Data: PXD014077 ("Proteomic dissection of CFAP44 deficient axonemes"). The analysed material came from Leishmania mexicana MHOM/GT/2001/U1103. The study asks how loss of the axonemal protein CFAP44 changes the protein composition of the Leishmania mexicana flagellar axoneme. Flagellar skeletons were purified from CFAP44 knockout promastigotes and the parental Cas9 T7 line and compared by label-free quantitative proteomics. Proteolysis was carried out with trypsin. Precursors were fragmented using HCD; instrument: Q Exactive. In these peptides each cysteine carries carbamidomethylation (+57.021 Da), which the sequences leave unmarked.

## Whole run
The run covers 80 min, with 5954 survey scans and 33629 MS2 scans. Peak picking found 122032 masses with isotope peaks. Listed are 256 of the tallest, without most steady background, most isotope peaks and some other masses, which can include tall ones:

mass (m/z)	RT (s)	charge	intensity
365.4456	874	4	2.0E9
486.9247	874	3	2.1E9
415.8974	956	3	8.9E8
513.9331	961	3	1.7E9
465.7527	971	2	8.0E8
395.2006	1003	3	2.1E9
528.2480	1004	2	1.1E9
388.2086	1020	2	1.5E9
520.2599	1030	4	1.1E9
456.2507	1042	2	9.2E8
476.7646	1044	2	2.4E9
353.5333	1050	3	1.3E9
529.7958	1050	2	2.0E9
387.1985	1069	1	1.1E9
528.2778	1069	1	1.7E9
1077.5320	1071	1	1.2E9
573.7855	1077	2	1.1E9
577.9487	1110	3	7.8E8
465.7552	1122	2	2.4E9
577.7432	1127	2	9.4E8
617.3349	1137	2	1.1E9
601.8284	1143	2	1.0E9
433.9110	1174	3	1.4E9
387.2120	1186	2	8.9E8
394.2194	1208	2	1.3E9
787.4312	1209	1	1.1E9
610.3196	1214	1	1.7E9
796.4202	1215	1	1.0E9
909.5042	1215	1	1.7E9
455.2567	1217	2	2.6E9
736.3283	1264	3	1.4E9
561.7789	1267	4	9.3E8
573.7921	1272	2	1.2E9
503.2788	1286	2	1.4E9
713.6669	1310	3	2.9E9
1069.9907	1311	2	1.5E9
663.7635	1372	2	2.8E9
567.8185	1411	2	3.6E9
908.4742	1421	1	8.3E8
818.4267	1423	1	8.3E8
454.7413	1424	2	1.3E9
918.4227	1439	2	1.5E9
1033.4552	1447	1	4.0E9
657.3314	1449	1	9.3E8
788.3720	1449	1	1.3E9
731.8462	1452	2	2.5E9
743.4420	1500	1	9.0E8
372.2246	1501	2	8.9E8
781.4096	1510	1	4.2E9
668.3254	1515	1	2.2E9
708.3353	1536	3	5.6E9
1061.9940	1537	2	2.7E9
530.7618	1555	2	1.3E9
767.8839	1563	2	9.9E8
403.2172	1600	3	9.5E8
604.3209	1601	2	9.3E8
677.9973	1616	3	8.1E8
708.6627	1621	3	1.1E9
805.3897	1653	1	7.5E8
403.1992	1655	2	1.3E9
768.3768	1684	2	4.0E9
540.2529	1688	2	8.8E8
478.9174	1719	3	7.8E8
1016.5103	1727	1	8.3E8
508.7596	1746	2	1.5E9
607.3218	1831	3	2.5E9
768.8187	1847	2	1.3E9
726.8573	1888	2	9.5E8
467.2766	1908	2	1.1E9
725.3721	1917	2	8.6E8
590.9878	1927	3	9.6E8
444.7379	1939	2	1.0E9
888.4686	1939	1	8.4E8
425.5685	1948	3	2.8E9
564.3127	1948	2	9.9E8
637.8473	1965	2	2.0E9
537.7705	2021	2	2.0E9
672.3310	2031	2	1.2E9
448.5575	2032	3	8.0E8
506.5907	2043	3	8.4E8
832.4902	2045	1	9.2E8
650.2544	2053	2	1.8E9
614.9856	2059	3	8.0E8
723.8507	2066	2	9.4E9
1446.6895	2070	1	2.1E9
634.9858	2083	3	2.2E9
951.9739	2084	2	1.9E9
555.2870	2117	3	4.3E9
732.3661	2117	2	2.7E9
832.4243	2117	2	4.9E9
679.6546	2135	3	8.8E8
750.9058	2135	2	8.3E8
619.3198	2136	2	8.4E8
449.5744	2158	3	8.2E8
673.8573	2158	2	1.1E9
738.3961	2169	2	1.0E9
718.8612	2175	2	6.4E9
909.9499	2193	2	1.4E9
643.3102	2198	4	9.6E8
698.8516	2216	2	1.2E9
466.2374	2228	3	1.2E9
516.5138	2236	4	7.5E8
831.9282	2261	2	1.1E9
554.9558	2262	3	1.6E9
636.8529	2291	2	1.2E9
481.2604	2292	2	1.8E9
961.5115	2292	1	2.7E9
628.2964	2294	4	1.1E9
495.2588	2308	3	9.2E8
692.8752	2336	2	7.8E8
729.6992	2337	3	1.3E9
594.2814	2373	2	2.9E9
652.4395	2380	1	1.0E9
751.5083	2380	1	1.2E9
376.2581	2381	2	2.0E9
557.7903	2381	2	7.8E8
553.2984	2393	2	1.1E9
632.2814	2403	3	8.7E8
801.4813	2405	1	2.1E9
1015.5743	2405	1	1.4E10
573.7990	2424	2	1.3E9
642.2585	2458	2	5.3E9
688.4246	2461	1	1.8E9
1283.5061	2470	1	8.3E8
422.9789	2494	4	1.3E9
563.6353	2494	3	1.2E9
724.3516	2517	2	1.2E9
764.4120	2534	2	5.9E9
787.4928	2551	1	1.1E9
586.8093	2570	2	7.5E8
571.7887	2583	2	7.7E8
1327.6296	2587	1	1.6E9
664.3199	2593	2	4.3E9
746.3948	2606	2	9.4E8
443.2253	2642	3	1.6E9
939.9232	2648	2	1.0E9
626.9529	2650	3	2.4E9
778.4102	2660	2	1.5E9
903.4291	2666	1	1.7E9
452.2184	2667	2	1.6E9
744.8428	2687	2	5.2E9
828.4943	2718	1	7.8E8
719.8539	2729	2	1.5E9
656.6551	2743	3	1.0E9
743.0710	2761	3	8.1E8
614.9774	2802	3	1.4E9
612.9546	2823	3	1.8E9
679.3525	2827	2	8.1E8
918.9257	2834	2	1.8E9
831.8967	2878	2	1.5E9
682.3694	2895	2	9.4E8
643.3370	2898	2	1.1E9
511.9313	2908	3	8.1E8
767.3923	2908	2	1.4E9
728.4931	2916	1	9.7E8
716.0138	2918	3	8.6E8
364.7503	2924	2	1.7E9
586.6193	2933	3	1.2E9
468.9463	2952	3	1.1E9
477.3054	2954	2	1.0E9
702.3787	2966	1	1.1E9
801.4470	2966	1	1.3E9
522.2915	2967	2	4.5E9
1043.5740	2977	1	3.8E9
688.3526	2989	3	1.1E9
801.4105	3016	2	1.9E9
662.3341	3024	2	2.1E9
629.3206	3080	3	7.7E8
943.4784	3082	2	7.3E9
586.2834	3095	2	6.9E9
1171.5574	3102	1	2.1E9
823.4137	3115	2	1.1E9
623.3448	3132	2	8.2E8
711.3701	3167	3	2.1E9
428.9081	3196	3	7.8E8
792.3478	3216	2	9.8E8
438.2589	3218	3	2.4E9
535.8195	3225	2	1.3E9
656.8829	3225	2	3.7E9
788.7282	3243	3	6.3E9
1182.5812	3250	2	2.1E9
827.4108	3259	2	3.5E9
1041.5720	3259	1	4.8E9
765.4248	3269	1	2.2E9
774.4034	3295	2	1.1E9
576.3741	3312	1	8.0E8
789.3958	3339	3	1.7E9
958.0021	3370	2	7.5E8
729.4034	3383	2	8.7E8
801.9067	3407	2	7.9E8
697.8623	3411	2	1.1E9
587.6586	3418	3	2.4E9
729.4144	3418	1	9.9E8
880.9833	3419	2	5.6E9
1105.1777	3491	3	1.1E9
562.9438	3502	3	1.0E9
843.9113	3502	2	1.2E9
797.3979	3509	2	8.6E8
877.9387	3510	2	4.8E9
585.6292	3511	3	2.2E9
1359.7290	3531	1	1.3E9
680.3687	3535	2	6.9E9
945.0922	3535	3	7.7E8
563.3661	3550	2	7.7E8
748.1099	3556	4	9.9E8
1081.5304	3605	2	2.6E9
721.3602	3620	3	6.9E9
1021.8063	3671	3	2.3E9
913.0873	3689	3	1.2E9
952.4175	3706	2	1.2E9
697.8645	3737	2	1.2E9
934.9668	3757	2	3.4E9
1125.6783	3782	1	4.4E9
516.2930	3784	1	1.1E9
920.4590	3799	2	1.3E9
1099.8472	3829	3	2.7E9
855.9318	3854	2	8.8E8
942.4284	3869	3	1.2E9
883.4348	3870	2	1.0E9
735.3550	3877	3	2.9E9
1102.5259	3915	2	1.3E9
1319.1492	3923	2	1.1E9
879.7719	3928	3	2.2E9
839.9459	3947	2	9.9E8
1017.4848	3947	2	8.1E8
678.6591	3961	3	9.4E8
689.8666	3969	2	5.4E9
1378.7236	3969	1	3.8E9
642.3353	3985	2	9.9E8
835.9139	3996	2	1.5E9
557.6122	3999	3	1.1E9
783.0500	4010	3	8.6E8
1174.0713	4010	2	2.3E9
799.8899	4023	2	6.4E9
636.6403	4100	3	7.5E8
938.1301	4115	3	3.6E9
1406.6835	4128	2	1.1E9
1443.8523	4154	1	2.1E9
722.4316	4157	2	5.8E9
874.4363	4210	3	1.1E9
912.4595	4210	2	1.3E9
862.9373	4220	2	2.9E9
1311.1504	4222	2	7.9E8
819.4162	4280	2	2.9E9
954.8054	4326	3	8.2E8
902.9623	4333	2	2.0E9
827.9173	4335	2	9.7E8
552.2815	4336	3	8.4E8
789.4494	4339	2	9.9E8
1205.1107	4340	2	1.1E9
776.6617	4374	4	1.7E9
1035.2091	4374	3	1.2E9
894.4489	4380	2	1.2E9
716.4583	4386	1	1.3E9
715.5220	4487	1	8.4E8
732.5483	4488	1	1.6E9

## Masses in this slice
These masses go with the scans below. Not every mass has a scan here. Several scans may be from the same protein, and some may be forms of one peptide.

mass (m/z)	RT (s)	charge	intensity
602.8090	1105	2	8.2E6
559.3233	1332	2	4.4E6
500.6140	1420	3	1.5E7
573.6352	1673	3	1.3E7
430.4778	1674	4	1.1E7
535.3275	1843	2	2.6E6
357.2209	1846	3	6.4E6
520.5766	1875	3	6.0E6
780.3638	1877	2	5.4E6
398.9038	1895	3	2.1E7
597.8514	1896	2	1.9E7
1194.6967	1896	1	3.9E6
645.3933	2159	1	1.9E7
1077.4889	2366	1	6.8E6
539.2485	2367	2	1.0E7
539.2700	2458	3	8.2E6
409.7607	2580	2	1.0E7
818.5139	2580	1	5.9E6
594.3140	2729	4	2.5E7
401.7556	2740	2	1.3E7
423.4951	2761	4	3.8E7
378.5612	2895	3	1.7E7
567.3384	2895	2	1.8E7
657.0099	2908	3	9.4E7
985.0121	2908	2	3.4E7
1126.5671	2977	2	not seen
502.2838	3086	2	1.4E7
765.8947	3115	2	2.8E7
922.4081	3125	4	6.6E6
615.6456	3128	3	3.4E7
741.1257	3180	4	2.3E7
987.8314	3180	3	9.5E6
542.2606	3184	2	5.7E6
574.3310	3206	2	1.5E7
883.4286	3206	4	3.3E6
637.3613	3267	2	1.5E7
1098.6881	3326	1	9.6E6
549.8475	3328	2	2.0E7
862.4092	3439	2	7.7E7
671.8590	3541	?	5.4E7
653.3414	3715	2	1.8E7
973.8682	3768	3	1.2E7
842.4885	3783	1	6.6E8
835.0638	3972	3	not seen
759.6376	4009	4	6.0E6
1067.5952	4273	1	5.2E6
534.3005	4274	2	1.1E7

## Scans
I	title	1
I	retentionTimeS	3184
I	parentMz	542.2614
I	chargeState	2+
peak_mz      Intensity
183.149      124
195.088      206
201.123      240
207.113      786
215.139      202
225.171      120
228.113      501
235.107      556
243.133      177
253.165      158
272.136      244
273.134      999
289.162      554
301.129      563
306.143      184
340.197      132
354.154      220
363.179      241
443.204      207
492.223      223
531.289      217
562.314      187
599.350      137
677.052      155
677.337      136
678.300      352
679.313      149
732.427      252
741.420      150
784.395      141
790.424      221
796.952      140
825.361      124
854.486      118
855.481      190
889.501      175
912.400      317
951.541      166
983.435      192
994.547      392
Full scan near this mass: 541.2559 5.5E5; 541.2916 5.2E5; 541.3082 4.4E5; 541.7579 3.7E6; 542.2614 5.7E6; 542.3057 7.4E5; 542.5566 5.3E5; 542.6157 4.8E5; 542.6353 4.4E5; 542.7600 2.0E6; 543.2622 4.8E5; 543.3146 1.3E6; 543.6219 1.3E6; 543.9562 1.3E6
Ion assignments:
363.179: y3 +GMR
492.223: y4 +E
678.300: y5 +W
825.361: y6 +F
912.400: y7 +S
983.435: y8 +A
First choice: VASFWEGMR with an M+1 precursor
How sure: very likely, 90%

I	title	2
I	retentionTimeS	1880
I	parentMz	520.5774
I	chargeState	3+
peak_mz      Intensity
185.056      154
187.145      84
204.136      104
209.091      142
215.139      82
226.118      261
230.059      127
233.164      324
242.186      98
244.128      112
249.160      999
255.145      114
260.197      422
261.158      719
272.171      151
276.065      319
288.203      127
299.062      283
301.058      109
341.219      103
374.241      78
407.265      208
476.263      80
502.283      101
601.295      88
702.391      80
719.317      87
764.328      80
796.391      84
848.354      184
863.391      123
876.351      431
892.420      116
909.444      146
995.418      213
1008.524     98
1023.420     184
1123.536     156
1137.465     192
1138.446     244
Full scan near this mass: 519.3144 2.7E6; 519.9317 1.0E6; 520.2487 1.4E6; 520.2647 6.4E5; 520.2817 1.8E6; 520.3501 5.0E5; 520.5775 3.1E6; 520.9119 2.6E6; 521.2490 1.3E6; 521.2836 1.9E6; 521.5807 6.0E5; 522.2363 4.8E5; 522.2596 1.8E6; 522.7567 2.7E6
Ion assignments:
261.158: y2 +NK
909.444: y7
1008.524: y8 +V
1123.536: y9 +D
244.128: y2-NH3
892.420: y7-NH3
249.160: a2
First choice: YICDVSREEFNK
How sure: very likely, 90%

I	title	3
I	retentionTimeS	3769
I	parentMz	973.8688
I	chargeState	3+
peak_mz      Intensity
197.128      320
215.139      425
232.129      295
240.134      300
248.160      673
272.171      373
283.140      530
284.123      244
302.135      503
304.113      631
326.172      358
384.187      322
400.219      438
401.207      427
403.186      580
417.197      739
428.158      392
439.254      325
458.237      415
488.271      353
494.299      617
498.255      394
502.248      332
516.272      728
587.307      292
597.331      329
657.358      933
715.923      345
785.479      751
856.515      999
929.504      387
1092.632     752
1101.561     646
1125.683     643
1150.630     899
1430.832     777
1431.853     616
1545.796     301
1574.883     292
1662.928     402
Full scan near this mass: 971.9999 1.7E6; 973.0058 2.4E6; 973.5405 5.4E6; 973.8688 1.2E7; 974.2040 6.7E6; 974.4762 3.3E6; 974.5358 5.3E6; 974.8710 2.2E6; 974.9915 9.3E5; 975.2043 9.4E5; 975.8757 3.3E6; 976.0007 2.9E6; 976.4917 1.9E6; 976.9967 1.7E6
Ion assignments:
248.160: y2 +TK
785.479: y7
856.515: y8 +A
1092.632: y10 +HV
1430.832: y14
715.923: y14++
1574.883: y16 +GS
215.139: b2 +LT
417.197: b4 +SD
516.272: b5 +V
197.128: b2-H2O
498.255: b5-H2O
597.331: b6-H2O
488.271: a5
240.134: int PAA
284.123: int SDV-H2O
302.135: int SDV
304.113: int TSD
326.172: int PVE
439.254: int PVEL
First choice: LTSDVVVATAASAASGSPAAVHVAPVELVTK with an M+1 precursor
How sure: very likely, 90%

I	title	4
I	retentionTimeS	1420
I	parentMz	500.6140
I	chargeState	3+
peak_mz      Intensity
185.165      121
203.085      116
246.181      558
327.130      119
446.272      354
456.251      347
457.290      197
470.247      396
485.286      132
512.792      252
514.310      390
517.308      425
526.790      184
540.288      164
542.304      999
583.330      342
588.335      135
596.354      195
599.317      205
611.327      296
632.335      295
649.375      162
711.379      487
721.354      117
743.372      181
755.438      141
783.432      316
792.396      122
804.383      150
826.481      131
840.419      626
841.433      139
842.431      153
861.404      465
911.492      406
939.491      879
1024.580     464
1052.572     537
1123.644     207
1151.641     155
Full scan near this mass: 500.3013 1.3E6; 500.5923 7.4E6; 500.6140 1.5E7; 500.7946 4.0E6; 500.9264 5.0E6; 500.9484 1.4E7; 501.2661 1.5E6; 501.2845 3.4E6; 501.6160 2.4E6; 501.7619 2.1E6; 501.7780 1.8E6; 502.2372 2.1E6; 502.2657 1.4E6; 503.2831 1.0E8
Ion assignments: -
First choice: unassigned

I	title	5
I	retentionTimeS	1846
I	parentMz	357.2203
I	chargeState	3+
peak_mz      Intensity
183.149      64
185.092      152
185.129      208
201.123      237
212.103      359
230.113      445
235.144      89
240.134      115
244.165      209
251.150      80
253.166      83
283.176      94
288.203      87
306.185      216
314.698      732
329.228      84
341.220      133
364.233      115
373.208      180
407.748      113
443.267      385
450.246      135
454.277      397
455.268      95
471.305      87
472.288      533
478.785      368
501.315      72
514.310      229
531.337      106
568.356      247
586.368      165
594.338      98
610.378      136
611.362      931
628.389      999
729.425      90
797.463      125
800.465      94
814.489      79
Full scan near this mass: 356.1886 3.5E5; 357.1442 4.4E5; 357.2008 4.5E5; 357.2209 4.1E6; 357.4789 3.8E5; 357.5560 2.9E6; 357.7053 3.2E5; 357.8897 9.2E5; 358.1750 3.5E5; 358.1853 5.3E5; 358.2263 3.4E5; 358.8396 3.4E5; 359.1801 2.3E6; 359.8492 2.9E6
Ion assignments:
531.337: y4
628.389: y5 +P
314.698: y5++
364.233: y6++ +V
814.489: y7 +S
407.748: y7++
443.267: y8++ +A
478.785: y9++ +A
185.129: b2 +IA
514.310: y4-NH3
610.378: y5-H2O
611.362: y5-NH3
306.185: y5-NH3++
797.463: y7-NH3
185.092: int PS
201.123: int SL
212.103: int AAS-H2O
230.113: int AAS
454.277: int PSLR
First choice: IAASVPSLRR
How sure: near certain, 99%

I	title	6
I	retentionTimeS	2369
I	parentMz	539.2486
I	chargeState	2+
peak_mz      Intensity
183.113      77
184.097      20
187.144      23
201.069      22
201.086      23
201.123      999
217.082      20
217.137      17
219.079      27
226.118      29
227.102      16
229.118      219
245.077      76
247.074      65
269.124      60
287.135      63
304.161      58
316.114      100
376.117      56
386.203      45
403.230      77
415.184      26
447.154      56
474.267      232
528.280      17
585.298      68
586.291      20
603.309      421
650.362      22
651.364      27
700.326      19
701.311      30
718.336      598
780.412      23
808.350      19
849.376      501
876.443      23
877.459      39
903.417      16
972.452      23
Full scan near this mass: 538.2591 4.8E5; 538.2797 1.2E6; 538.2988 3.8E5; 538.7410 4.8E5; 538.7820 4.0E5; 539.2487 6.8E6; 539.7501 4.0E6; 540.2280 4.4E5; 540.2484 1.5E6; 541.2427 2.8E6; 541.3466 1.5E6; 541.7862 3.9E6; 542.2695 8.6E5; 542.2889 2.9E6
Ion assignments:
304.161: y2 +ER
403.230: y3 +V
474.267: y4 +A
603.309: y5 +E
718.336: y6 +D
849.376: y7 +M
229.118: b2 +DL
287.135: y2-NH3
386.203: y3-NH3
585.298: y5-H2O
700.326: y6-H2O
701.311: y6-NH3
201.123: a2
201.086: int EA
217.082: int DE-CO
219.079: int MD-CO
245.077: int DE
247.074: int MD
316.114: int DEA
376.117: int MDE
415.184: int DEAV
447.154: int MDEA
First choice: DLMDEAVER
How sure: near certain, 99%

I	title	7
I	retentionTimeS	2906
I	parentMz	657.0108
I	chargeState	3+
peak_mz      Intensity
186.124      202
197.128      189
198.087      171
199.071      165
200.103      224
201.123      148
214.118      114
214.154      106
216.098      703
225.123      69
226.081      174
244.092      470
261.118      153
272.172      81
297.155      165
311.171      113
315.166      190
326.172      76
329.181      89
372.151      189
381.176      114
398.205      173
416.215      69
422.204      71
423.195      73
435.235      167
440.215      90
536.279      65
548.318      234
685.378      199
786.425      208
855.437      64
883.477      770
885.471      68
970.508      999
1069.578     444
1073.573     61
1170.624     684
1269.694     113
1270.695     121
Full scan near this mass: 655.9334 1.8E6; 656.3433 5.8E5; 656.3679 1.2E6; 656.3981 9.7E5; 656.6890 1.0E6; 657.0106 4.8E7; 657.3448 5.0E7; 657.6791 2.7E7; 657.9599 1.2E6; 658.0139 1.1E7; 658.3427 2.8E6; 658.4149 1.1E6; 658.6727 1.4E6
Ion assignments:
272.172: y2 +RP
435.235: y3 +Y
548.318: y4 +L
685.378: y5 +H
786.425: y6 +T
883.477: y7 +P
970.508: y8 +S
1069.578: y9 +V
1170.624: y10 +T
1269.694: y11 +V
244.092: b3 +DGA
372.151: b4 +Q
226.081: b3-H2O
216.098: a3
186.124: int NV-CO
200.103: int AQ
201.123: int VT
214.118: int NV
297.155: int TNV-H2O
311.171: int LTN-H2O
315.166: int TNV
329.181: int LTN
416.215: int TNVT
1270.695: y11 isotope
First choice: DGAQLTNVTVSPTHLYRP
How sure: near certain, 99%

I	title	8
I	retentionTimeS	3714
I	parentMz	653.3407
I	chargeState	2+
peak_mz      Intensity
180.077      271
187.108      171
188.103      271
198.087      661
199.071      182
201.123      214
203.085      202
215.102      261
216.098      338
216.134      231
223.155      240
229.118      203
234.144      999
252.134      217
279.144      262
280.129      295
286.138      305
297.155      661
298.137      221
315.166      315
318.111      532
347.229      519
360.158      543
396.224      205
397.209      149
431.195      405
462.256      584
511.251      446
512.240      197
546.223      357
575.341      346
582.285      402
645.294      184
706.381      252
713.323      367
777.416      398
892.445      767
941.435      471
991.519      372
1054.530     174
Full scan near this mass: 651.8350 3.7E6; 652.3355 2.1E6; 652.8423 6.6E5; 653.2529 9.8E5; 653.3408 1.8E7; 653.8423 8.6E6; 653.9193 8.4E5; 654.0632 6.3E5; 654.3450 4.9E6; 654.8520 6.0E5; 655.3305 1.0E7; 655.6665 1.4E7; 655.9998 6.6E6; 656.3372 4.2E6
Ion assignments:
234.144: y2 +SK
347.229: y3 +I
462.256: y4 +D
575.341: y5 +L
706.381: y6 +M
777.416: y7 +A
892.445: y8 +D
991.519: y9 +V
216.098: b2 +QS
315.166: b3 +V
216.134: y2-H2O
198.087: b2-H2O
199.071: b2-NH3
297.155: b3-H2O
298.137: b3-NH3
396.224: b4-H2O
397.209: b4-NH3
511.251: b5-H2O
512.240: b5-NH3
582.285: b6-H2O
713.323: b7-H2O
941.435: b9-H2O
1054.530: b10-H2O
188.103: a2
187.108: int SV
201.123: int IS
203.085: int AM
215.102: int VD
229.118: int LD
286.138: int VDA
318.111: int DAM
360.158: int MLD
431.195: int DAML
First choice: QSVVDAMLDISK
How sure: near certain, 99%

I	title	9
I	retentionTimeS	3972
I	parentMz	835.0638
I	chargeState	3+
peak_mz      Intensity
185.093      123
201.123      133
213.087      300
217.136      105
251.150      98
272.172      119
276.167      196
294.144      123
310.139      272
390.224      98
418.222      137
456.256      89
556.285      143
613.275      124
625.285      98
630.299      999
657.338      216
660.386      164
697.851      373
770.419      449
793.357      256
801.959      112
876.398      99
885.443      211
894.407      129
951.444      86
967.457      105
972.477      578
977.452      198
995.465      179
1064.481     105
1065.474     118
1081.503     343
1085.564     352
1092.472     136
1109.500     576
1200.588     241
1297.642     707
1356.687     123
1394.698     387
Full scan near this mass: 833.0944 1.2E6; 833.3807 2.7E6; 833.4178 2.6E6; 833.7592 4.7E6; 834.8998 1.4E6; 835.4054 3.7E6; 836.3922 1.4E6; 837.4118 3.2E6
Ion assignments:
556.285: y4
657.338: y5 +T
770.419: y6 +L
885.443: y7 +D
972.477: y8 +S
1085.564: y9 +I
1200.588: y10 +D
1297.642: y11 +P
1394.698: y12 +P
697.851: y12++
418.222: b3 +RNF
630.299: b5 +PD
793.357: b6 +Y
894.407: b7 +T
995.465: b8 +T
1109.500: b9 +N
613.275: b5-NH3
876.398: b7-H2O
977.452: b8-H2O
1092.472: b9-NH3
390.224: a3
967.457: a8
1081.503: a9
185.093: int PD-CO
201.123: int IS
213.087: int PD
310.139: int PPD
625.285: int PPDISD
First choice: RNFPDYTTNPPDISDLTAFYR
How sure: very likely, 90%

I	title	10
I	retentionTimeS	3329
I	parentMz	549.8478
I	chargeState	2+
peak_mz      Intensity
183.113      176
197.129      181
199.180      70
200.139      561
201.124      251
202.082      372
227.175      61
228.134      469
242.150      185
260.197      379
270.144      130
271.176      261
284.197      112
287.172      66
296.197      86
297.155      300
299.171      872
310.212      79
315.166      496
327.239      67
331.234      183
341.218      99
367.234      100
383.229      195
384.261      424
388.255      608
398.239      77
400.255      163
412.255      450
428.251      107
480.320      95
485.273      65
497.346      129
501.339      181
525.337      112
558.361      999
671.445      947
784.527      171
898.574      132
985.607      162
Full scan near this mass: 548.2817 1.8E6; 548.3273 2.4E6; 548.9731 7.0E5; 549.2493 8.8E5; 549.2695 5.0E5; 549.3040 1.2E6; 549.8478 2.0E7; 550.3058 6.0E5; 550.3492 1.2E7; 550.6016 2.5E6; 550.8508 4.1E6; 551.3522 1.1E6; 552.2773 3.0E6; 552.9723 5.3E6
Ion assignments:
260.197: y2 +IK
331.234: y3 +A
388.255: y4 +G
501.339: y5 +I
558.361: y6 +G
671.445: y7 +I
784.527: y8 +I
898.574: y9 +N
985.607: y10 +S
201.124: b2 +LS
315.166: b3 +N
428.251: b4 +I
183.113: b2-H2O
297.155: b3-H2O
287.172: a3
400.255: a4
199.180: int II-CO
200.139: int NI-CO
202.082: int SN
227.175: int II
228.134: int NI
242.150: int IGA
284.197: int IIG
299.171: int GIGA
341.218: int NII
398.239: int NIIG
First choice: LSNIIGIGAIK
How sure: near certain, 99%

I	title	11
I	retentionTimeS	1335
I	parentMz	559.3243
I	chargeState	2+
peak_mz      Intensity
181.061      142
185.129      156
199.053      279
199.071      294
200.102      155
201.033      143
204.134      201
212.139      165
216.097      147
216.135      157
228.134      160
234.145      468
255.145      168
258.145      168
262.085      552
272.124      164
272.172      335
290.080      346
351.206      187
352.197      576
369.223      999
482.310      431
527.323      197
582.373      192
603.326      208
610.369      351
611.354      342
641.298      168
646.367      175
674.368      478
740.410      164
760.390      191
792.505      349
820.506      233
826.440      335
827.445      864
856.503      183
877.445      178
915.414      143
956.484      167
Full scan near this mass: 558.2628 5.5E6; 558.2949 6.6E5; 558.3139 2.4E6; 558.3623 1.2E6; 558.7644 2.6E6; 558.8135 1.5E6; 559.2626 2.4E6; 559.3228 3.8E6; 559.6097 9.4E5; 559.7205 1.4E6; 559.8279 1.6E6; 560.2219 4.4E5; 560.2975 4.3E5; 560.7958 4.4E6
Ion assignments:
234.145: y2 +SK
603.326: b5
674.368: b6 +A
216.135: y2-H2O
610.369: b6-CH4SO
820.506: b8-CH4SO
646.367: a6
527.323: parent-CH4SO++
First choice: RVLM[+15.9949]SAPLSK
How sure: very likely, 90%
Likely interfering peptide: CESQELPPR [z=2] - y2 272.172, b2 290.080, y3 369.223, y4 482.310, y5 611.354, y7 826.440

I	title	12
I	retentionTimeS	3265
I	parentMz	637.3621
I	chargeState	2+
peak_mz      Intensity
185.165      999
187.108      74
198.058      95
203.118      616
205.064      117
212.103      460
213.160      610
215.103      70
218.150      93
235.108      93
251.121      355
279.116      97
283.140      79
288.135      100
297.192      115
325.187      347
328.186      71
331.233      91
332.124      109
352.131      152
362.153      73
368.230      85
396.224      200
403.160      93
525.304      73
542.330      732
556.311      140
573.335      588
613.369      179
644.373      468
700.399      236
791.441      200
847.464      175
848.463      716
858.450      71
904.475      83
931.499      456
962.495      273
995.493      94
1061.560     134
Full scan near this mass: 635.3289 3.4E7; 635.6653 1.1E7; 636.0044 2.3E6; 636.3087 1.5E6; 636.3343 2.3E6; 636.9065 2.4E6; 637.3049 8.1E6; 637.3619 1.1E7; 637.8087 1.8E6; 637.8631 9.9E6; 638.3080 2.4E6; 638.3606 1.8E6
Ion assignments:
218.150: y2 +AK
331.233: y3 +I
542.330: y5 +PN
613.369: y6 +A
700.399: y7 +S
847.464: y8 +F
962.495: y9 +D
1061.560: y10 +V
213.160: b2 +VL
525.304: y5-NH3
556.311: b5-H2O
185.165: a2
283.140: int APN
325.187: int PNI
328.186: int LVD
396.224: int APNI
First choice: VLVDFSAPNIAK
How sure: near certain, 99%

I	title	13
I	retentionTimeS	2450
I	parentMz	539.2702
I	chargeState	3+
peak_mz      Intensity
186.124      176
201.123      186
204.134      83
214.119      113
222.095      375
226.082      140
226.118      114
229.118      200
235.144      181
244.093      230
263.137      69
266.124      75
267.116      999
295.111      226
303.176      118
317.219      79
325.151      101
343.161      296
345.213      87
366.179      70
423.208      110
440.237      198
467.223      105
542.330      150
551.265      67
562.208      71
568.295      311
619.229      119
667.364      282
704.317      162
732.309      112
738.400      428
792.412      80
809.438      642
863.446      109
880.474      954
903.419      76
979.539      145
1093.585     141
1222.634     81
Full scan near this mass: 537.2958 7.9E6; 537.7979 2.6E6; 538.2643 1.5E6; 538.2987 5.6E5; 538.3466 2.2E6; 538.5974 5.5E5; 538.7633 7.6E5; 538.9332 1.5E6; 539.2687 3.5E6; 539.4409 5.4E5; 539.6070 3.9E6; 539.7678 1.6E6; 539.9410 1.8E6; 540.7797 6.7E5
Ion assignments:
303.176: y2 +QR
440.237: y3 +H
568.295: y4 +Q
667.364: y5 +V
738.400: y6 +A
809.438: y7 +A
880.474: y8 +A
979.539: y9 +V
1093.585: y10 +N
1222.634: y11 +E
295.111: b2 +MY
423.208: y3-NH3
551.265: y4-NH3
792.412: y7-NH3
863.446: y8-NH3
267.116: a2
186.124: int NV-CO
201.123: int VE-CO
214.119: int NV
226.082: int EN-H2O
229.118: int VE
235.144: int YV-CO
244.093: int EN
263.137: int YV
266.124: int QH
325.151: int VEN-H2O
343.161: int VEN
First choice: MYVENVAAAVQHQR
How sure: near certain, 99%

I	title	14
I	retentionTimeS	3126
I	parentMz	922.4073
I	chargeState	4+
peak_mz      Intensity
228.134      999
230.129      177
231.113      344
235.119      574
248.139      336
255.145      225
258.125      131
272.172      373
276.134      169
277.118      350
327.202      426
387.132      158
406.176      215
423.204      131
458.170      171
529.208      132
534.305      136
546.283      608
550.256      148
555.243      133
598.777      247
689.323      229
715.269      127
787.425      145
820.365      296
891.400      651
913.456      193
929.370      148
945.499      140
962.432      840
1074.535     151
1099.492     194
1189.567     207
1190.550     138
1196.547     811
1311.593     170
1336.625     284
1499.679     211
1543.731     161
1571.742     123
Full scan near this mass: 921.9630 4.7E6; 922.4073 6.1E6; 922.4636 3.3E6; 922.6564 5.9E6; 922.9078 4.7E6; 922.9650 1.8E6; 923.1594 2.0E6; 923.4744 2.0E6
Ion assignments:
689.323: y6
820.365: y7 +M
891.400: y8 +A
962.432: y9 +A
1099.492: y10 +H
550.256: y10++
1196.547: y11 +P
598.777: y11++
1311.593: y12 +D
276.134: b2 +QF
423.204: b3 +F
258.125: b2-H2O
406.176: b3-NH3
248.139: a2
235.119: int PH
277.118: int FE
387.132: int PCE
458.170: int PCEA
529.208: int PCEAA
First choice: QFFEAESGTYCLKPCEAAADVDPHAAMANEAER with an M+1 precursor
How sure: very likely, 90%

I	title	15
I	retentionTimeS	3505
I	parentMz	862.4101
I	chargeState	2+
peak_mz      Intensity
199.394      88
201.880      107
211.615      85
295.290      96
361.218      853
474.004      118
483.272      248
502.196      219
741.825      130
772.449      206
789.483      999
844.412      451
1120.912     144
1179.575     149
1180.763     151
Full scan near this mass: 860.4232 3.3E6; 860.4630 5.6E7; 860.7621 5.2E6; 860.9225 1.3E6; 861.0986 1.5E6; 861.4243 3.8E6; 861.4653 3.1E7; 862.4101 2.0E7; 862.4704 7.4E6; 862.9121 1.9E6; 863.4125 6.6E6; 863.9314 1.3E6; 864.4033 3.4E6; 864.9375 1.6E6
Ion assignments: -
First choice: unassigned

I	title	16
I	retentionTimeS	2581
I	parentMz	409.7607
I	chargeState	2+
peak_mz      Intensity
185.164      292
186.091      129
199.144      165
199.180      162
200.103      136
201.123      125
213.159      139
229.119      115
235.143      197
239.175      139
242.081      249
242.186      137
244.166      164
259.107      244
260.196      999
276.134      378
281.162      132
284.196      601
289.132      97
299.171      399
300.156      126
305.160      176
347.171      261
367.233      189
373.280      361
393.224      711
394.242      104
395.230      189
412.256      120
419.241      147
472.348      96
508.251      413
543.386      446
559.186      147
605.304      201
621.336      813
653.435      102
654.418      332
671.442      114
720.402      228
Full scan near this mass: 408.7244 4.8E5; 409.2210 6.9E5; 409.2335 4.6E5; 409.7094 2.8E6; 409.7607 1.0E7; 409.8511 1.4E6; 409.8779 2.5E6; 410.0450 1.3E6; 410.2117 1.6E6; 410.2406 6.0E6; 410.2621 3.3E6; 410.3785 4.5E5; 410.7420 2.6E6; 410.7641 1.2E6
Ion assignments:
260.196: y2 +LK
373.280: y3 +I
472.348: y4 +V
543.386: y5 +A
671.442: y6 +Q
276.134: b2 +FQ
347.171: b3 +A
242.186: y2-H2O
654.418: y6-NH3
259.107: b2-NH3
284.196: int AVI
299.171: int QAV
412.256: int QAVI
First choice: FQAVILK
How sure: near certain, 99%

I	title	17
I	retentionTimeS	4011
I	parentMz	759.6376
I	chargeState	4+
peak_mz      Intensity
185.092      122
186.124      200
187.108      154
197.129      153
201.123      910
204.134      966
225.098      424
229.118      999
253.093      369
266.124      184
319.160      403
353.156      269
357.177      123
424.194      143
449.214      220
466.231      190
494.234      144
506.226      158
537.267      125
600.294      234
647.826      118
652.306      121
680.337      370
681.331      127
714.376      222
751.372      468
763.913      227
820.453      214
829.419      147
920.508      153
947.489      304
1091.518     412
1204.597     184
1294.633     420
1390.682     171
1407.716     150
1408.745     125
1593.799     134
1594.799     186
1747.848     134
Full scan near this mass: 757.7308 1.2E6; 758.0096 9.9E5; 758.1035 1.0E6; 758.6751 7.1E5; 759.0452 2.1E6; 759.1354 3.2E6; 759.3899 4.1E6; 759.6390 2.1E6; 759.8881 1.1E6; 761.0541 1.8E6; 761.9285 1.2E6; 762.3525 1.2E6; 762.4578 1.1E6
Ion assignments:
204.134: y2 +GK
319.160: y3 +D
466.231: y4 +F
537.267: y5 +A
1294.633: y11
647.826: y11++
1407.716: y12 +L
1593.799: y13 +W
229.118: b2 +VE
680.337: b6
751.372: b7 +A
947.489: b9 +PV
600.294: b11++ +HD
186.124: y2-H2O
187.108: y2-NH3
1390.682: y12-NH3
201.123: a2
197.129: int PV
225.098: int SH
253.093: int HD
266.124: int HQ
353.156: int SHQ
357.177: int DLQ
424.194: int SHQA
449.214: int PVHD
494.234: int HDLQ
1594.799: y13 isotope
First choice: VEVSHQAPVHDLQWLPDRLEFAFDGK with an M+2 precursor
How sure: very likely, 90%

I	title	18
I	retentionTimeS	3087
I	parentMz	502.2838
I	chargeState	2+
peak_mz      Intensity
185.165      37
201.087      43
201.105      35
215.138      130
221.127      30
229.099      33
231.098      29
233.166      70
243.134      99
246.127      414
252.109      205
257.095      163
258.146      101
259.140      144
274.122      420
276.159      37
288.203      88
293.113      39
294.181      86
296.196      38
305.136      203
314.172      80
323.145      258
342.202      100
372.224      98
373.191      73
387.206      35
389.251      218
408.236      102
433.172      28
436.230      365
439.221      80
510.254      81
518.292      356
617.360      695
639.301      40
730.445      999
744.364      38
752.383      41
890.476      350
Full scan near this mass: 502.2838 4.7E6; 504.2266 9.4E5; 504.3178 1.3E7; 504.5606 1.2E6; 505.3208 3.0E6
Ion assignments:
389.251: y3 +LTR
518.292: y4 +E
617.360: y5 +V
730.445: y6 +L
890.476: y7 +C
274.122: b2 +LC
387.206: b3 +L
259.140: y2-NH3
372.224: y3-NH3
246.127: a2
215.138: int LT
243.134: int EL
342.202: int LVE
373.191: int CLV
First choice: LCLVELTR
How sure: near certain, 99%

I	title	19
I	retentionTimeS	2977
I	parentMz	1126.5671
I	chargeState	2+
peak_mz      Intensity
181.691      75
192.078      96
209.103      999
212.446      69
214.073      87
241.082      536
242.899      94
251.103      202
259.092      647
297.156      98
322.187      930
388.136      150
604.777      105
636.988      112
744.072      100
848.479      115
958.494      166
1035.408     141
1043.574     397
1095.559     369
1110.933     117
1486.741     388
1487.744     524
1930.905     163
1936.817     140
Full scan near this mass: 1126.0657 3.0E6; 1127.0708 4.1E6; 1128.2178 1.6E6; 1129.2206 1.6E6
Ion assignments:
958.494: y10
1095.559: y11 +H
1486.741: y14 +PFF
209.103: b2 +AH
322.187: b3 +I
1487.744: y14 isotope
First choice: AHILSENPFFHSGTAAAEVPR with an M+1 precursor
How sure: very likely, 85%
Alternatives: something unlisted, long shot, 15%

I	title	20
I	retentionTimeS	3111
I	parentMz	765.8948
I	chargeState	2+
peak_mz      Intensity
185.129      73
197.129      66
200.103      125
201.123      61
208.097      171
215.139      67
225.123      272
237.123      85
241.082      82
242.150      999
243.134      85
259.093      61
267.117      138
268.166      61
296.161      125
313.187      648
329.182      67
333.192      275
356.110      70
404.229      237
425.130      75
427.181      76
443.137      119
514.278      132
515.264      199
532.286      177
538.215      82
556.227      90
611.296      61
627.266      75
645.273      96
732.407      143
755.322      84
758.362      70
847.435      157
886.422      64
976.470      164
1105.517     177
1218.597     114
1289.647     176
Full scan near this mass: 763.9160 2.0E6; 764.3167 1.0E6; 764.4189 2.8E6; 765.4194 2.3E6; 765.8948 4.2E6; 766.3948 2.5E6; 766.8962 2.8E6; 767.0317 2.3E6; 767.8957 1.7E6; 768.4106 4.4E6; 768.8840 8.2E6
Ion assignments:
333.192: y2 +WK
404.229: y3 +A
532.286: y4 +Q
732.407: y6 +SI
847.435: y7 +D
976.470: y8 +E
1105.517: y9 +E
1218.597: y10 +L
1289.647: y11 +A
242.150: b2 +LQ
313.187: b3 +A
886.422: b8
514.278: y4-H2O
515.264: y4-NH3
225.123: b2-NH3
296.161: b3-NH3
185.129: int AL
200.103: int QA
201.123: int SI
215.139: int LE-CO
241.082: int EE-H2O
243.134: int LE
259.093: int EE
329.182: int SIQ
First choice: LQALEEDSIQAWK
How sure: near certain, 99%

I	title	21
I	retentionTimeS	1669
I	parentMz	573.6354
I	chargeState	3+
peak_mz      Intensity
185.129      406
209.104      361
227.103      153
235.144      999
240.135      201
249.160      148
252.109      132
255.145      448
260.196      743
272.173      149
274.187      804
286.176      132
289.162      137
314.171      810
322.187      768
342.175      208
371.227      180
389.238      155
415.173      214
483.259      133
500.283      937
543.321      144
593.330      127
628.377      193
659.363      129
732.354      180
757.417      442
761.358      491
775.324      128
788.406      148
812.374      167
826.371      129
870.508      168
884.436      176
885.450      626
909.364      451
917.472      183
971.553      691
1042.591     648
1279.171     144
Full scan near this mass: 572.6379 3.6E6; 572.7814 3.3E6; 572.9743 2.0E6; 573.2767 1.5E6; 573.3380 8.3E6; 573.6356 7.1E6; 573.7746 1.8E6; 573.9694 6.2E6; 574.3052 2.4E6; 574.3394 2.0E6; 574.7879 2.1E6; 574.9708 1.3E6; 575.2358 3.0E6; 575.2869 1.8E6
Ion assignments:
274.187: y2 +VR
500.283: y4 +PE
628.377: y5 +K
757.417: y6 +E
870.508: y7 +L
971.553: y8 +T
1042.591: y9 +A
483.259: y4-NH3
235.144: a2
286.176: int ATL
371.227: int LEK
415.173: int YNH
First choice: YVYNHATLEKPEVR
How sure: near certain, 99%

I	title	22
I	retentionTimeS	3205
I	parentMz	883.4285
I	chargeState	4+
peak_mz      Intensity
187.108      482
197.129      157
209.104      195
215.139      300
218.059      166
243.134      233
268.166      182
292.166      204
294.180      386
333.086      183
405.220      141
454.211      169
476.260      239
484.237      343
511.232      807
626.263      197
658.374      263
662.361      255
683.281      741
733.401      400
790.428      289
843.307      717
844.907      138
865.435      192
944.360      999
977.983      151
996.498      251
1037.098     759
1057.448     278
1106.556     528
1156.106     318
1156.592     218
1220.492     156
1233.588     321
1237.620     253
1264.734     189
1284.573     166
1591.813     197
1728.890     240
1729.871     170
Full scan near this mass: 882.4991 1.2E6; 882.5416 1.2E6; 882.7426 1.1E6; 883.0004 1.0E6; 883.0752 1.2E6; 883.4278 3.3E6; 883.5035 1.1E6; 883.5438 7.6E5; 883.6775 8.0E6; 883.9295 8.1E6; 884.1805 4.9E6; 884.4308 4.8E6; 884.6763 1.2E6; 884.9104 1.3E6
Ion assignments:
294.180: y2 +FK
454.211: y3 +C
511.232: y4 +G
626.263: y5 +D
683.281: y6 +G
843.307: y7 +C
944.360: y8 +T
1057.448: y9 +L
1220.492: y10 +Y
187.108: b2 +SV
662.361: b7
733.401: b8 +A
790.428: b9 +G
1591.813: b16
1728.890: b17 +H
1106.556: b22++
1156.106: b23++ +V
1237.620: b24++ +Y
197.129: int PV
209.104: int AH
215.139: int TI
218.059: int CG
268.166: int VAP
333.086: int CGD
476.260: int PVAHA
484.237: int PTIGD
First choice: SVAPVAHAGPVYSVQQHPTIGDVYLTCGDGCFK
How sure: near certain, 99%

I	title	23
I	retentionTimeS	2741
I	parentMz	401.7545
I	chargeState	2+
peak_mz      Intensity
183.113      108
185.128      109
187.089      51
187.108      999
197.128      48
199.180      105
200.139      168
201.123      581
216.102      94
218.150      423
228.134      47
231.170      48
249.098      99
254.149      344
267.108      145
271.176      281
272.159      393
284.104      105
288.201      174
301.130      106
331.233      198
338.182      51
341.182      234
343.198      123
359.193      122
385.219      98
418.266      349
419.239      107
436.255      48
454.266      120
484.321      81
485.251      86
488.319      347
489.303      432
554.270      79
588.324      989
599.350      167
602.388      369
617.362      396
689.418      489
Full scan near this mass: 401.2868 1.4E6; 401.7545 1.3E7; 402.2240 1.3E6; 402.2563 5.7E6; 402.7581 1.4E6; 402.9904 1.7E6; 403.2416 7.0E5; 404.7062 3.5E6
Ion assignments:
218.150: y2 +AK
331.233: y3 +L
418.266: y4 +S
489.303: y5 +A
602.388: y6 +L
689.418: y7 +S
201.123: b2 +LS
200.139: y2-H2O
183.113: b2-H2O
454.266: b5-H2O
254.149: int SLA-H2O
272.159: int SLA
343.198: int ASLA
359.193: int SLAS
First choice: LSLASLAK
How sure: near certain, 99%

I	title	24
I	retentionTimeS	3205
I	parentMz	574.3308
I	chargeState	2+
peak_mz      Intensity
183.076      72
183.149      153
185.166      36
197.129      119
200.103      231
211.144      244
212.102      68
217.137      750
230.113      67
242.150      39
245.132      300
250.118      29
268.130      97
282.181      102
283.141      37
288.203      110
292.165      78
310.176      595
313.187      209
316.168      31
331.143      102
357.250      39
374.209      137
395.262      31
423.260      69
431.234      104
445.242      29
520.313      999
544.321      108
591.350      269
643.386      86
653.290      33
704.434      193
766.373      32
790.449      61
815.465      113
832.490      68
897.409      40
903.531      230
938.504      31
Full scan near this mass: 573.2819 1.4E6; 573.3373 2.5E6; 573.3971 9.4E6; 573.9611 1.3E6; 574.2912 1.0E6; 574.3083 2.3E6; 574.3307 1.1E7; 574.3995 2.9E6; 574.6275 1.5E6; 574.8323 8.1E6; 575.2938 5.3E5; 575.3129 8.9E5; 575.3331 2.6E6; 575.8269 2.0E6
Ion assignments:
310.176: y2 +YK
423.260: y3 +L
520.313: y4 +P
591.350: y5 +A
704.434: y6 +L
832.490: y7 +Q
903.531: y8 +A
245.132: b2 +LM
316.168: b3 +A
292.165: y2-H2O
815.465: y7-NH3
217.137: a2
183.149: int PL-CO
200.103: int AQ
211.144: int PL
242.150: int QL
282.181: int LAP
313.187: int AQL
331.143: int MAQ
374.209: int PLY
395.262: int LAPL
445.242: int APLY
First choice: LMAQLAPLYK
How sure: near certain, 99%

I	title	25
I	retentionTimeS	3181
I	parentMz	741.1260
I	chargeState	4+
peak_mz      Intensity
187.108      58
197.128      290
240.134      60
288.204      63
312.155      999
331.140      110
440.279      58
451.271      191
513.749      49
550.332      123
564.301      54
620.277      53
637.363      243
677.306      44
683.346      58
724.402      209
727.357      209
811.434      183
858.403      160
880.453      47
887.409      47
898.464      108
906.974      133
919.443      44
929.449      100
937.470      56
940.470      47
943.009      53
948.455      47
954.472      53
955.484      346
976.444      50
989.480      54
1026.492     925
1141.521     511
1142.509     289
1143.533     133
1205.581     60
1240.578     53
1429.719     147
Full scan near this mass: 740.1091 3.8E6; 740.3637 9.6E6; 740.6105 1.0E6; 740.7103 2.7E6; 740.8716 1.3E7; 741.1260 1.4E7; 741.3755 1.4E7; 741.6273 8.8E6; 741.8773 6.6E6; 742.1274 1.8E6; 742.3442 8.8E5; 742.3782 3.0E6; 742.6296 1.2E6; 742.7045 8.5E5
Ion assignments:
288.204: y2 +LR
451.271: y3 +Y
550.332: y4 +V
637.363: y5 +S
724.402: y6 +S
811.434: y7 +S
898.464: y8 +S
955.484: y9 +G
1429.719: y13
906.974: y17++
620.277: b6
976.444: b10
929.449: b28+++
880.453: y8-H2O
937.470: y9-H2O
887.409: b9-H2O
948.455: a10
First choice: GDGFSRPTSATAGLGRPMFVGSSSSVYLR with an M+1 precursor
How sure: very likely, 90%

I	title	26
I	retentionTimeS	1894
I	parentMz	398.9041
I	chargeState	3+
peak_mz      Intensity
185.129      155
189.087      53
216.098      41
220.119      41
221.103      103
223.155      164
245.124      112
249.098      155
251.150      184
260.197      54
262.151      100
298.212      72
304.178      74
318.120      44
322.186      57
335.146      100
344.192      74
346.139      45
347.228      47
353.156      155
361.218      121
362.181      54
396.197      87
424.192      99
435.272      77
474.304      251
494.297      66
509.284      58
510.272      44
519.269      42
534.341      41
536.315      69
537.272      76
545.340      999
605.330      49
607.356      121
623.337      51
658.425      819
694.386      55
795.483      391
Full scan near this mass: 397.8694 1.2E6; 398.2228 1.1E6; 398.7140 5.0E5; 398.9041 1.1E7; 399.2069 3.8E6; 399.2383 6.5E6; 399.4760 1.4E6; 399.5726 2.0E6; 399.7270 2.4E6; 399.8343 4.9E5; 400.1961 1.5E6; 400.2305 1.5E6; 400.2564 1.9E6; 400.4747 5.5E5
Ion assignments:
262.151: y2 +SR
361.218: y3 +V
474.304: y4 +L
545.340: y5 +A
658.425: y6 +L
795.483: y7 +H
185.129: b2 +LA
245.124: y2-NH3
344.192: y3-NH3
519.269: b5-H2O
216.098: int SQ
223.155: int HL-CO
251.150: int HL
298.212: int LAL
322.186: int HLA
335.146: int SQH-H2O
353.156: int SQH
424.192: int ASQH
435.272: int HLAL
First choice: LASQHLALVSR
How sure: near certain, 99%

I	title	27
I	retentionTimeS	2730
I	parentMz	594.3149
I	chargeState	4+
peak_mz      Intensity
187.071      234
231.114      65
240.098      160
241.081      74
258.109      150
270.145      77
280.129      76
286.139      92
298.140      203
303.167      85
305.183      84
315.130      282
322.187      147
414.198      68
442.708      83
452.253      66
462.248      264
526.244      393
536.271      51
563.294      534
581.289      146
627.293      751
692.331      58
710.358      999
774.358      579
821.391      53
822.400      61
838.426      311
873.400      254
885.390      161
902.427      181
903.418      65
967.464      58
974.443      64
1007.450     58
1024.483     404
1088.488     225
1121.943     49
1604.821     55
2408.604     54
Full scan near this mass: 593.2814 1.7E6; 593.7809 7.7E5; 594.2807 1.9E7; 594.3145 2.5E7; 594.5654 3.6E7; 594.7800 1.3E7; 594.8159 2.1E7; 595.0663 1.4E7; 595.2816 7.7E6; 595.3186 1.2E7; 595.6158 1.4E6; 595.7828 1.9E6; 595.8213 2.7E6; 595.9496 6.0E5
Ion assignments: -
First choice: unknown
Part of the spectrum fits: VGEQFTGM[+15.9949]FR [z=2] - b3 286.139, y2 322.187, b4 414.198, y4 526.244, y5 627.293, y6 774.358, y9 1088.488

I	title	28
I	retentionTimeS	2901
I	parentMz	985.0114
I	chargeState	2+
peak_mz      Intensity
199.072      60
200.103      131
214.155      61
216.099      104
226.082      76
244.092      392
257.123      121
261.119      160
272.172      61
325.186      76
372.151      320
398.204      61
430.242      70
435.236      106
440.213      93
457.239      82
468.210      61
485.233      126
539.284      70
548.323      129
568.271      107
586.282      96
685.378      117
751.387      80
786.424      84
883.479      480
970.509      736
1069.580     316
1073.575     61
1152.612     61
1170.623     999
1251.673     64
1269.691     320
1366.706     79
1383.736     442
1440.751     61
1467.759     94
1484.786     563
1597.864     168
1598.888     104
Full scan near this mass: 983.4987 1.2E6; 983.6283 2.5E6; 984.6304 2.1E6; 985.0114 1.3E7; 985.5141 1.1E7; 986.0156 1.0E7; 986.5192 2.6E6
Same neutral mass as scan 7, at another charge and at about the same time. Recurring here: that scan's y4, y5, y6, y7, y8, y9, y10 and y11.
Ion assignments:
272.172: y2 +RP
435.236: y3 +Y
548.323: y4 +L
685.378: y5 +H
786.424: y6 +T
883.479: y7 +P
970.509: y8 +S
1069.580: y9 +V
1170.623: y10 +T
1269.691: y11 +V
1383.736: y12 +N
1484.786: y13 +T
1597.864: y14 +L
244.092: b3 +DGA
372.151: b4 +Q
485.233: b5 +L
586.282: b6 +T
1152.612: y10-H2O
1251.673: y11-H2O
1366.706: y12-NH3
1467.759: y13-NH3
226.082: b3-H2O
468.210: b5-NH3
568.271: b6-H2O
216.099: a3
457.239: a5
200.103: int AQ
257.123: int GAQ
First choice: DGAQLTNVTVSPTHLYRP
How sure: near certain, 99%

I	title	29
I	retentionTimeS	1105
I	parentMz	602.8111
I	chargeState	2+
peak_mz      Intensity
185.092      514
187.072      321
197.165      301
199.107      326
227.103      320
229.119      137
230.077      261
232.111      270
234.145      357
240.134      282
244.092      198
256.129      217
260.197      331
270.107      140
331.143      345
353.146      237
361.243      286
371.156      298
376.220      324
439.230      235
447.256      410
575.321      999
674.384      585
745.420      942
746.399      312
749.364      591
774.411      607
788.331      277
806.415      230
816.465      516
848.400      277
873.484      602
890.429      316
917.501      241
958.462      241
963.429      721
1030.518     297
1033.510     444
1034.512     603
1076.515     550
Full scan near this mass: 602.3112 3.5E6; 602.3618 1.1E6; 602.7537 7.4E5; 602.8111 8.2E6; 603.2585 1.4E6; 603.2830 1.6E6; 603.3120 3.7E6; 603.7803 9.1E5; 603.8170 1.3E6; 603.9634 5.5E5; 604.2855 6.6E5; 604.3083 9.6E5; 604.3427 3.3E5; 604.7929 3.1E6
Ion assignments:
260.197: y2 +LK
361.243: y3 +T
848.400: y7
963.429: y8 +D
1076.515: y9 +L
First choice: KLDEDNETLK
How sure: very likely, 90%
Likely interfering peptide: ADTTAAVGAAGTAK [z=2] - b2 187.072, y4 376.220, y5 447.256, y8 674.384, y9 745.420, y11 917.501

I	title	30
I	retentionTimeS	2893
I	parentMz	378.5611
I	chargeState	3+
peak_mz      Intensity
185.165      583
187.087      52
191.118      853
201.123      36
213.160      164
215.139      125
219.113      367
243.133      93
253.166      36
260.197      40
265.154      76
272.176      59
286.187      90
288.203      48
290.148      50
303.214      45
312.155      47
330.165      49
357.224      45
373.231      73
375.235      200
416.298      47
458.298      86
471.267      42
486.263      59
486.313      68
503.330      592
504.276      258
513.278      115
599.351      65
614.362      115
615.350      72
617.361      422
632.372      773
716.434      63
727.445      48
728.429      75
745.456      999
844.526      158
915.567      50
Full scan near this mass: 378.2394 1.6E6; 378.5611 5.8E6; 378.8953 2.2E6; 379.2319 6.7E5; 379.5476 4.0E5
Ion assignments:
303.214: y2 +RK
416.298: y3 +L
503.330: y4 +S
632.372: y5 +E
745.456: y6 +L
373.231: y6++
844.526: y7 +V
915.567: y8 +A
219.113: b2 +AF
290.148: b3 +A
286.187: y2-NH3
614.362: y5-H2O
615.350: y5-NH3
727.445: y6-H2O
728.429: y6-NH3
191.118: a2
185.165: int VL-CO
201.123: int SL
213.160: int VL
215.139: int LE-CO
243.133: int LE
312.155: int LES-H2O
330.165: int LES
357.224: int SLR
First choice: AFAVLESLRK
How sure: near certain, 99%

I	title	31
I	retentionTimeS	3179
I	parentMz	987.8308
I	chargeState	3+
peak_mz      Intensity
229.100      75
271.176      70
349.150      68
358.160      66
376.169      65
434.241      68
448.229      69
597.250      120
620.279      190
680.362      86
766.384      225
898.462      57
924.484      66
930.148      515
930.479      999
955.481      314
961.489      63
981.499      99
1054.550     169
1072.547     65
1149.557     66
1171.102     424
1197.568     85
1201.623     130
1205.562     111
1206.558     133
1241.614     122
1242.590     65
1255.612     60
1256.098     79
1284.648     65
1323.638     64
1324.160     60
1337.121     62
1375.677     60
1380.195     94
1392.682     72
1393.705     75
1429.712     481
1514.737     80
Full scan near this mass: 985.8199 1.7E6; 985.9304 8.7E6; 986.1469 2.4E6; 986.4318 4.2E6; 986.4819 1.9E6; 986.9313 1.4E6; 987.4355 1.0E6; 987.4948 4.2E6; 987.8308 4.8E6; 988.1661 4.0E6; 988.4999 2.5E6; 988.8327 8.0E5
Ion assignments:
898.462: y8
955.481: y9 +G
1054.550: y10 +V
1201.623: y11 +F
1429.712: y13 +PM
1171.102: y23++
930.148: y27+++
620.279: b6
1205.562: b13
1375.677: b15 +LG
766.384: b16++ +R
1255.612: b26++
1337.121: b27++ +Y
1393.705: b28++ +L
271.176: y2-NH3
434.241: y3-NH3
1514.737: b16-NH3
1197.568: b25-NH3++
981.499: parent-H2O+++
229.100: int PM
376.169: int PMF
448.229: int GFSR
930.479: y27+++ isotope
1206.558: b13 isotope
First choice: GDGFSRPTSATAGLGRPMFVGSSSSVYLR with an M+1 precursor
How sure: very likely, 90%

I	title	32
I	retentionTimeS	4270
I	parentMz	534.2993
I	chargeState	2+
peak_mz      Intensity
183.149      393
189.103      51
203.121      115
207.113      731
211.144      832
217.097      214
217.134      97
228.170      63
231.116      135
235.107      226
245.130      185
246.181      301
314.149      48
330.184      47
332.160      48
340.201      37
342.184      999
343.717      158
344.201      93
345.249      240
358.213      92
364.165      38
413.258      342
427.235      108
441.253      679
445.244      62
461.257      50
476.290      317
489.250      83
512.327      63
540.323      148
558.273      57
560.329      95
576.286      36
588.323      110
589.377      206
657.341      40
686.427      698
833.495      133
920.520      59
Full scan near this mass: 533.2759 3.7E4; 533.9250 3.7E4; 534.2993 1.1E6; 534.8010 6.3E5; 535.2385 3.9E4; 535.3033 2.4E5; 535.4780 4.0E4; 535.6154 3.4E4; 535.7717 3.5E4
Ion assignments:
246.181: y2 +VK
345.249: y3 +V
476.290: y4 +M
589.377: y5 +L
686.427: y6 +P
343.717: y6++
833.495: y7 +F
920.520: y8 +S
235.107: b2 +FS
228.170: y2-H2O
217.097: b2-H2O
364.165: b3-H2O
207.113: a2
314.149: int SFP-H2O
330.184: int MVV
332.160: int SFP
342.184: int PLM
344.201: int LMV
358.213: int FPL
441.253: int PLMV
445.244: int SFPL
489.250: int FPLM
540.323: int PLMVV
First choice: FSFPLMVVK
How sure: very likely, 90%

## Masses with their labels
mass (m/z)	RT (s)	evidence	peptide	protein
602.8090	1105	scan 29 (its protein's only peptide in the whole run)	KLDEDNETLK	HTH cro/C1-type domain-containing protein (E9ARX0) (rests on one peptide)
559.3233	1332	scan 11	RVLM[+15.9949]SAPLSK	60S ribosomal protein L26 (E9AX51)
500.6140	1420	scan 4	no label	-
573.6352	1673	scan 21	YVYNHATLEKPEVR	Coatomer subunit gamma (E9B085)
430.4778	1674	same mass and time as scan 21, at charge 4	YVYNHATLEKPEVR	Coatomer subunit gamma (E9B085)
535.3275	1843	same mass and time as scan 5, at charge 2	IAASVPSLRR	Coatomer subunit gamma (E9B085)
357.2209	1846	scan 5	IAASVPSLRR	Coatomer subunit gamma (E9B085)
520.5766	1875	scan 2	YICDVSREEFNK	arginine--tRNA ligase (E9AZ37)
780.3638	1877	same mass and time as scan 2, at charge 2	YICDVSREEFNK	arginine--tRNA ligase (E9AZ37)
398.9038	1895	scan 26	LASQHLALVSR	arginine--tRNA ligase (E9AZ37)
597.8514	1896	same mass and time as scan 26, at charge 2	LASQHLALVSR	arginine--tRNA ligase (E9AZ37)
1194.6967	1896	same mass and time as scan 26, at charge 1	LASQHLALVSR	arginine--tRNA ligase (E9AZ37)
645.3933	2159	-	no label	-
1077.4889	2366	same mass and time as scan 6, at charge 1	DLMDEAVER	arginine--tRNA ligase (E9AZ37)
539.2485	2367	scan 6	DLMDEAVER	arginine--tRNA ligase (E9AZ37)
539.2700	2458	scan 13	MYVENVAAAVQHQR	Coatomer subunit gamma (E9B085)
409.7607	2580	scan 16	FQAVILK	arginine--tRNA ligase (E9AZ37)
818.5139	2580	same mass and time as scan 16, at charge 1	FQAVILK	arginine--tRNA ligase (E9AZ37)
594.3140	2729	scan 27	no label	-
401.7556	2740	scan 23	LSLASLAK	Metaxin glutathione S-transferase domain-containing protein (E9AVE3)
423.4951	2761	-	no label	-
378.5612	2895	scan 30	AFAVLESLRK	Metaxin glutathione S-transferase domain-containing protein (E9AVE3)
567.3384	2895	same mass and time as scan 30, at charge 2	AFAVLESLRK	Metaxin glutathione S-transferase domain-containing protein (E9AVE3)
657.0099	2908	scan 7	DGAQLTNVTVSPTHLYRP	Uncharacterized protein (E9ALX2)
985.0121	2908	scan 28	DGAQLTNVTVSPTHLYRP	Uncharacterized protein (E9ALX2)
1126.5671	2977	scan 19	AHILSENPFFHSGTAAAEVPR with an M+1 precursor	Metaxin glutathione S-transferase domain-containing protein (E9AVE3)
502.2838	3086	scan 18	LCLVELTR	arginine--tRNA ligase (E9AZ37)
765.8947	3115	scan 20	LQALEEDSIQAWK	arginine--tRNA ligase (E9AZ37)
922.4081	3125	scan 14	QFFEAESGTYCLKPCEAAADVDPHAAMANEAER with an M+1 precursor	Metaxin glutathione S-transferase domain-containing protein (E9AVE3)
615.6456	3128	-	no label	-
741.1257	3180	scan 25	GDGFSRPTSATAGLGRPMFVGSSSSVYLR with an M+1 precursor	Uncharacterized protein (E9ALX2)
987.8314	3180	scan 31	GDGFSRPTSATAGLGRPMFVGSSSSVYLR with an M+1 precursor	Uncharacterized protein (E9ALX2)
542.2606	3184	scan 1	VASFWEGMR with an M+1 precursor	Metaxin glutathione S-transferase domain-containing protein (E9AVE3)
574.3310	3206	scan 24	LMAQLAPLYK	arginine--tRNA ligase (E9AZ37)
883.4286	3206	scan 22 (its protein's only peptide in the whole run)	SVAPVAHAGPVYSVQQHPTIGDVYLTCGDGCFK	Uncharacterized protein (E9AZ66) (rests on one peptide)
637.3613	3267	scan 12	VLVDFSAPNIAK	arginine--tRNA ligase (E9AZ37)
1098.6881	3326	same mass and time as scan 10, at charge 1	LSNIIGIGAIK	arginine--tRNA ligase (E9AZ37)
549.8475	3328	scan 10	LSNIIGIGAIK	arginine--tRNA ligase (E9AZ37)
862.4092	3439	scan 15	no label	-
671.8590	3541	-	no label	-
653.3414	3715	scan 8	QSVVDAMLDISK	Coatomer subunit gamma (E9B085)
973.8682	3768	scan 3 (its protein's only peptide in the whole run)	LTSDVVVATAASAASGSPAAVHVAPVELVTK with an M+1 precursor	Uncharacterized protein (E9AZ66) (rests on one peptide)
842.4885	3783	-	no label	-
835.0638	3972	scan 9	RNFPDYTTNPPDISDLTAFYR	arginine--tRNA ligase (E9AZ37)
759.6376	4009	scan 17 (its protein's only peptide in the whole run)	VEVSHQAPVHDLQWLPDRLEFAFDGK with an M+2 precursor	Uncharacterized protein (E9AZ66) (rests on one peptide)
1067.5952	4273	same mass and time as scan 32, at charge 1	FSFPLMVVK	arginine--tRNA ligase (E9AZ37)
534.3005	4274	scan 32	FSFPLMVVK	arginine--tRNA ligase (E9AZ37)

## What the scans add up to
- Scans 1, 14, 19, 23 and 30: 5 peptides of Metaxin glutathione S-transferase domain-containing protein (LMXM_21_1558, E9AVE3). These scans cover residues 147-155, 160-180, 183-190, 201-210 and 280-312 of its 373 residues.
- Scans 2, 6, 9, 10, 12, 16, 18, 20, 24, 26 and 32: 11 peptides of arginine--tRNA ligase (LMXM_27_1310, E9AZ37). These scans cover residues 126-137, 186-206, 229-253, 315-325, 375-384, 411-419, 504-512, 537-547, 621-627 and 667-674 of its 692 residues.
- Scans 3, 17 and 22: 3 peptides of Uncharacterized protein (LMXM_27_1630, E9AZ66). These scans cover residues 17-47, 420-445 and 572-604 of its 834 residues.
- Scans 5, 8, 13 and 21: 4 peptides of Coatomer subunit gamma (LMXM_28_2620, E9B085). These scans cover residues 414-425, 474-487, 497-506 and 544-557 of its 865 residues.
- Scans 7, 25, 28 and 31: 2 peptides of Uncharacterized protein (LMXM_08_29_1000, E9ALX2). These scans cover residues 582-628 of its 628 residues.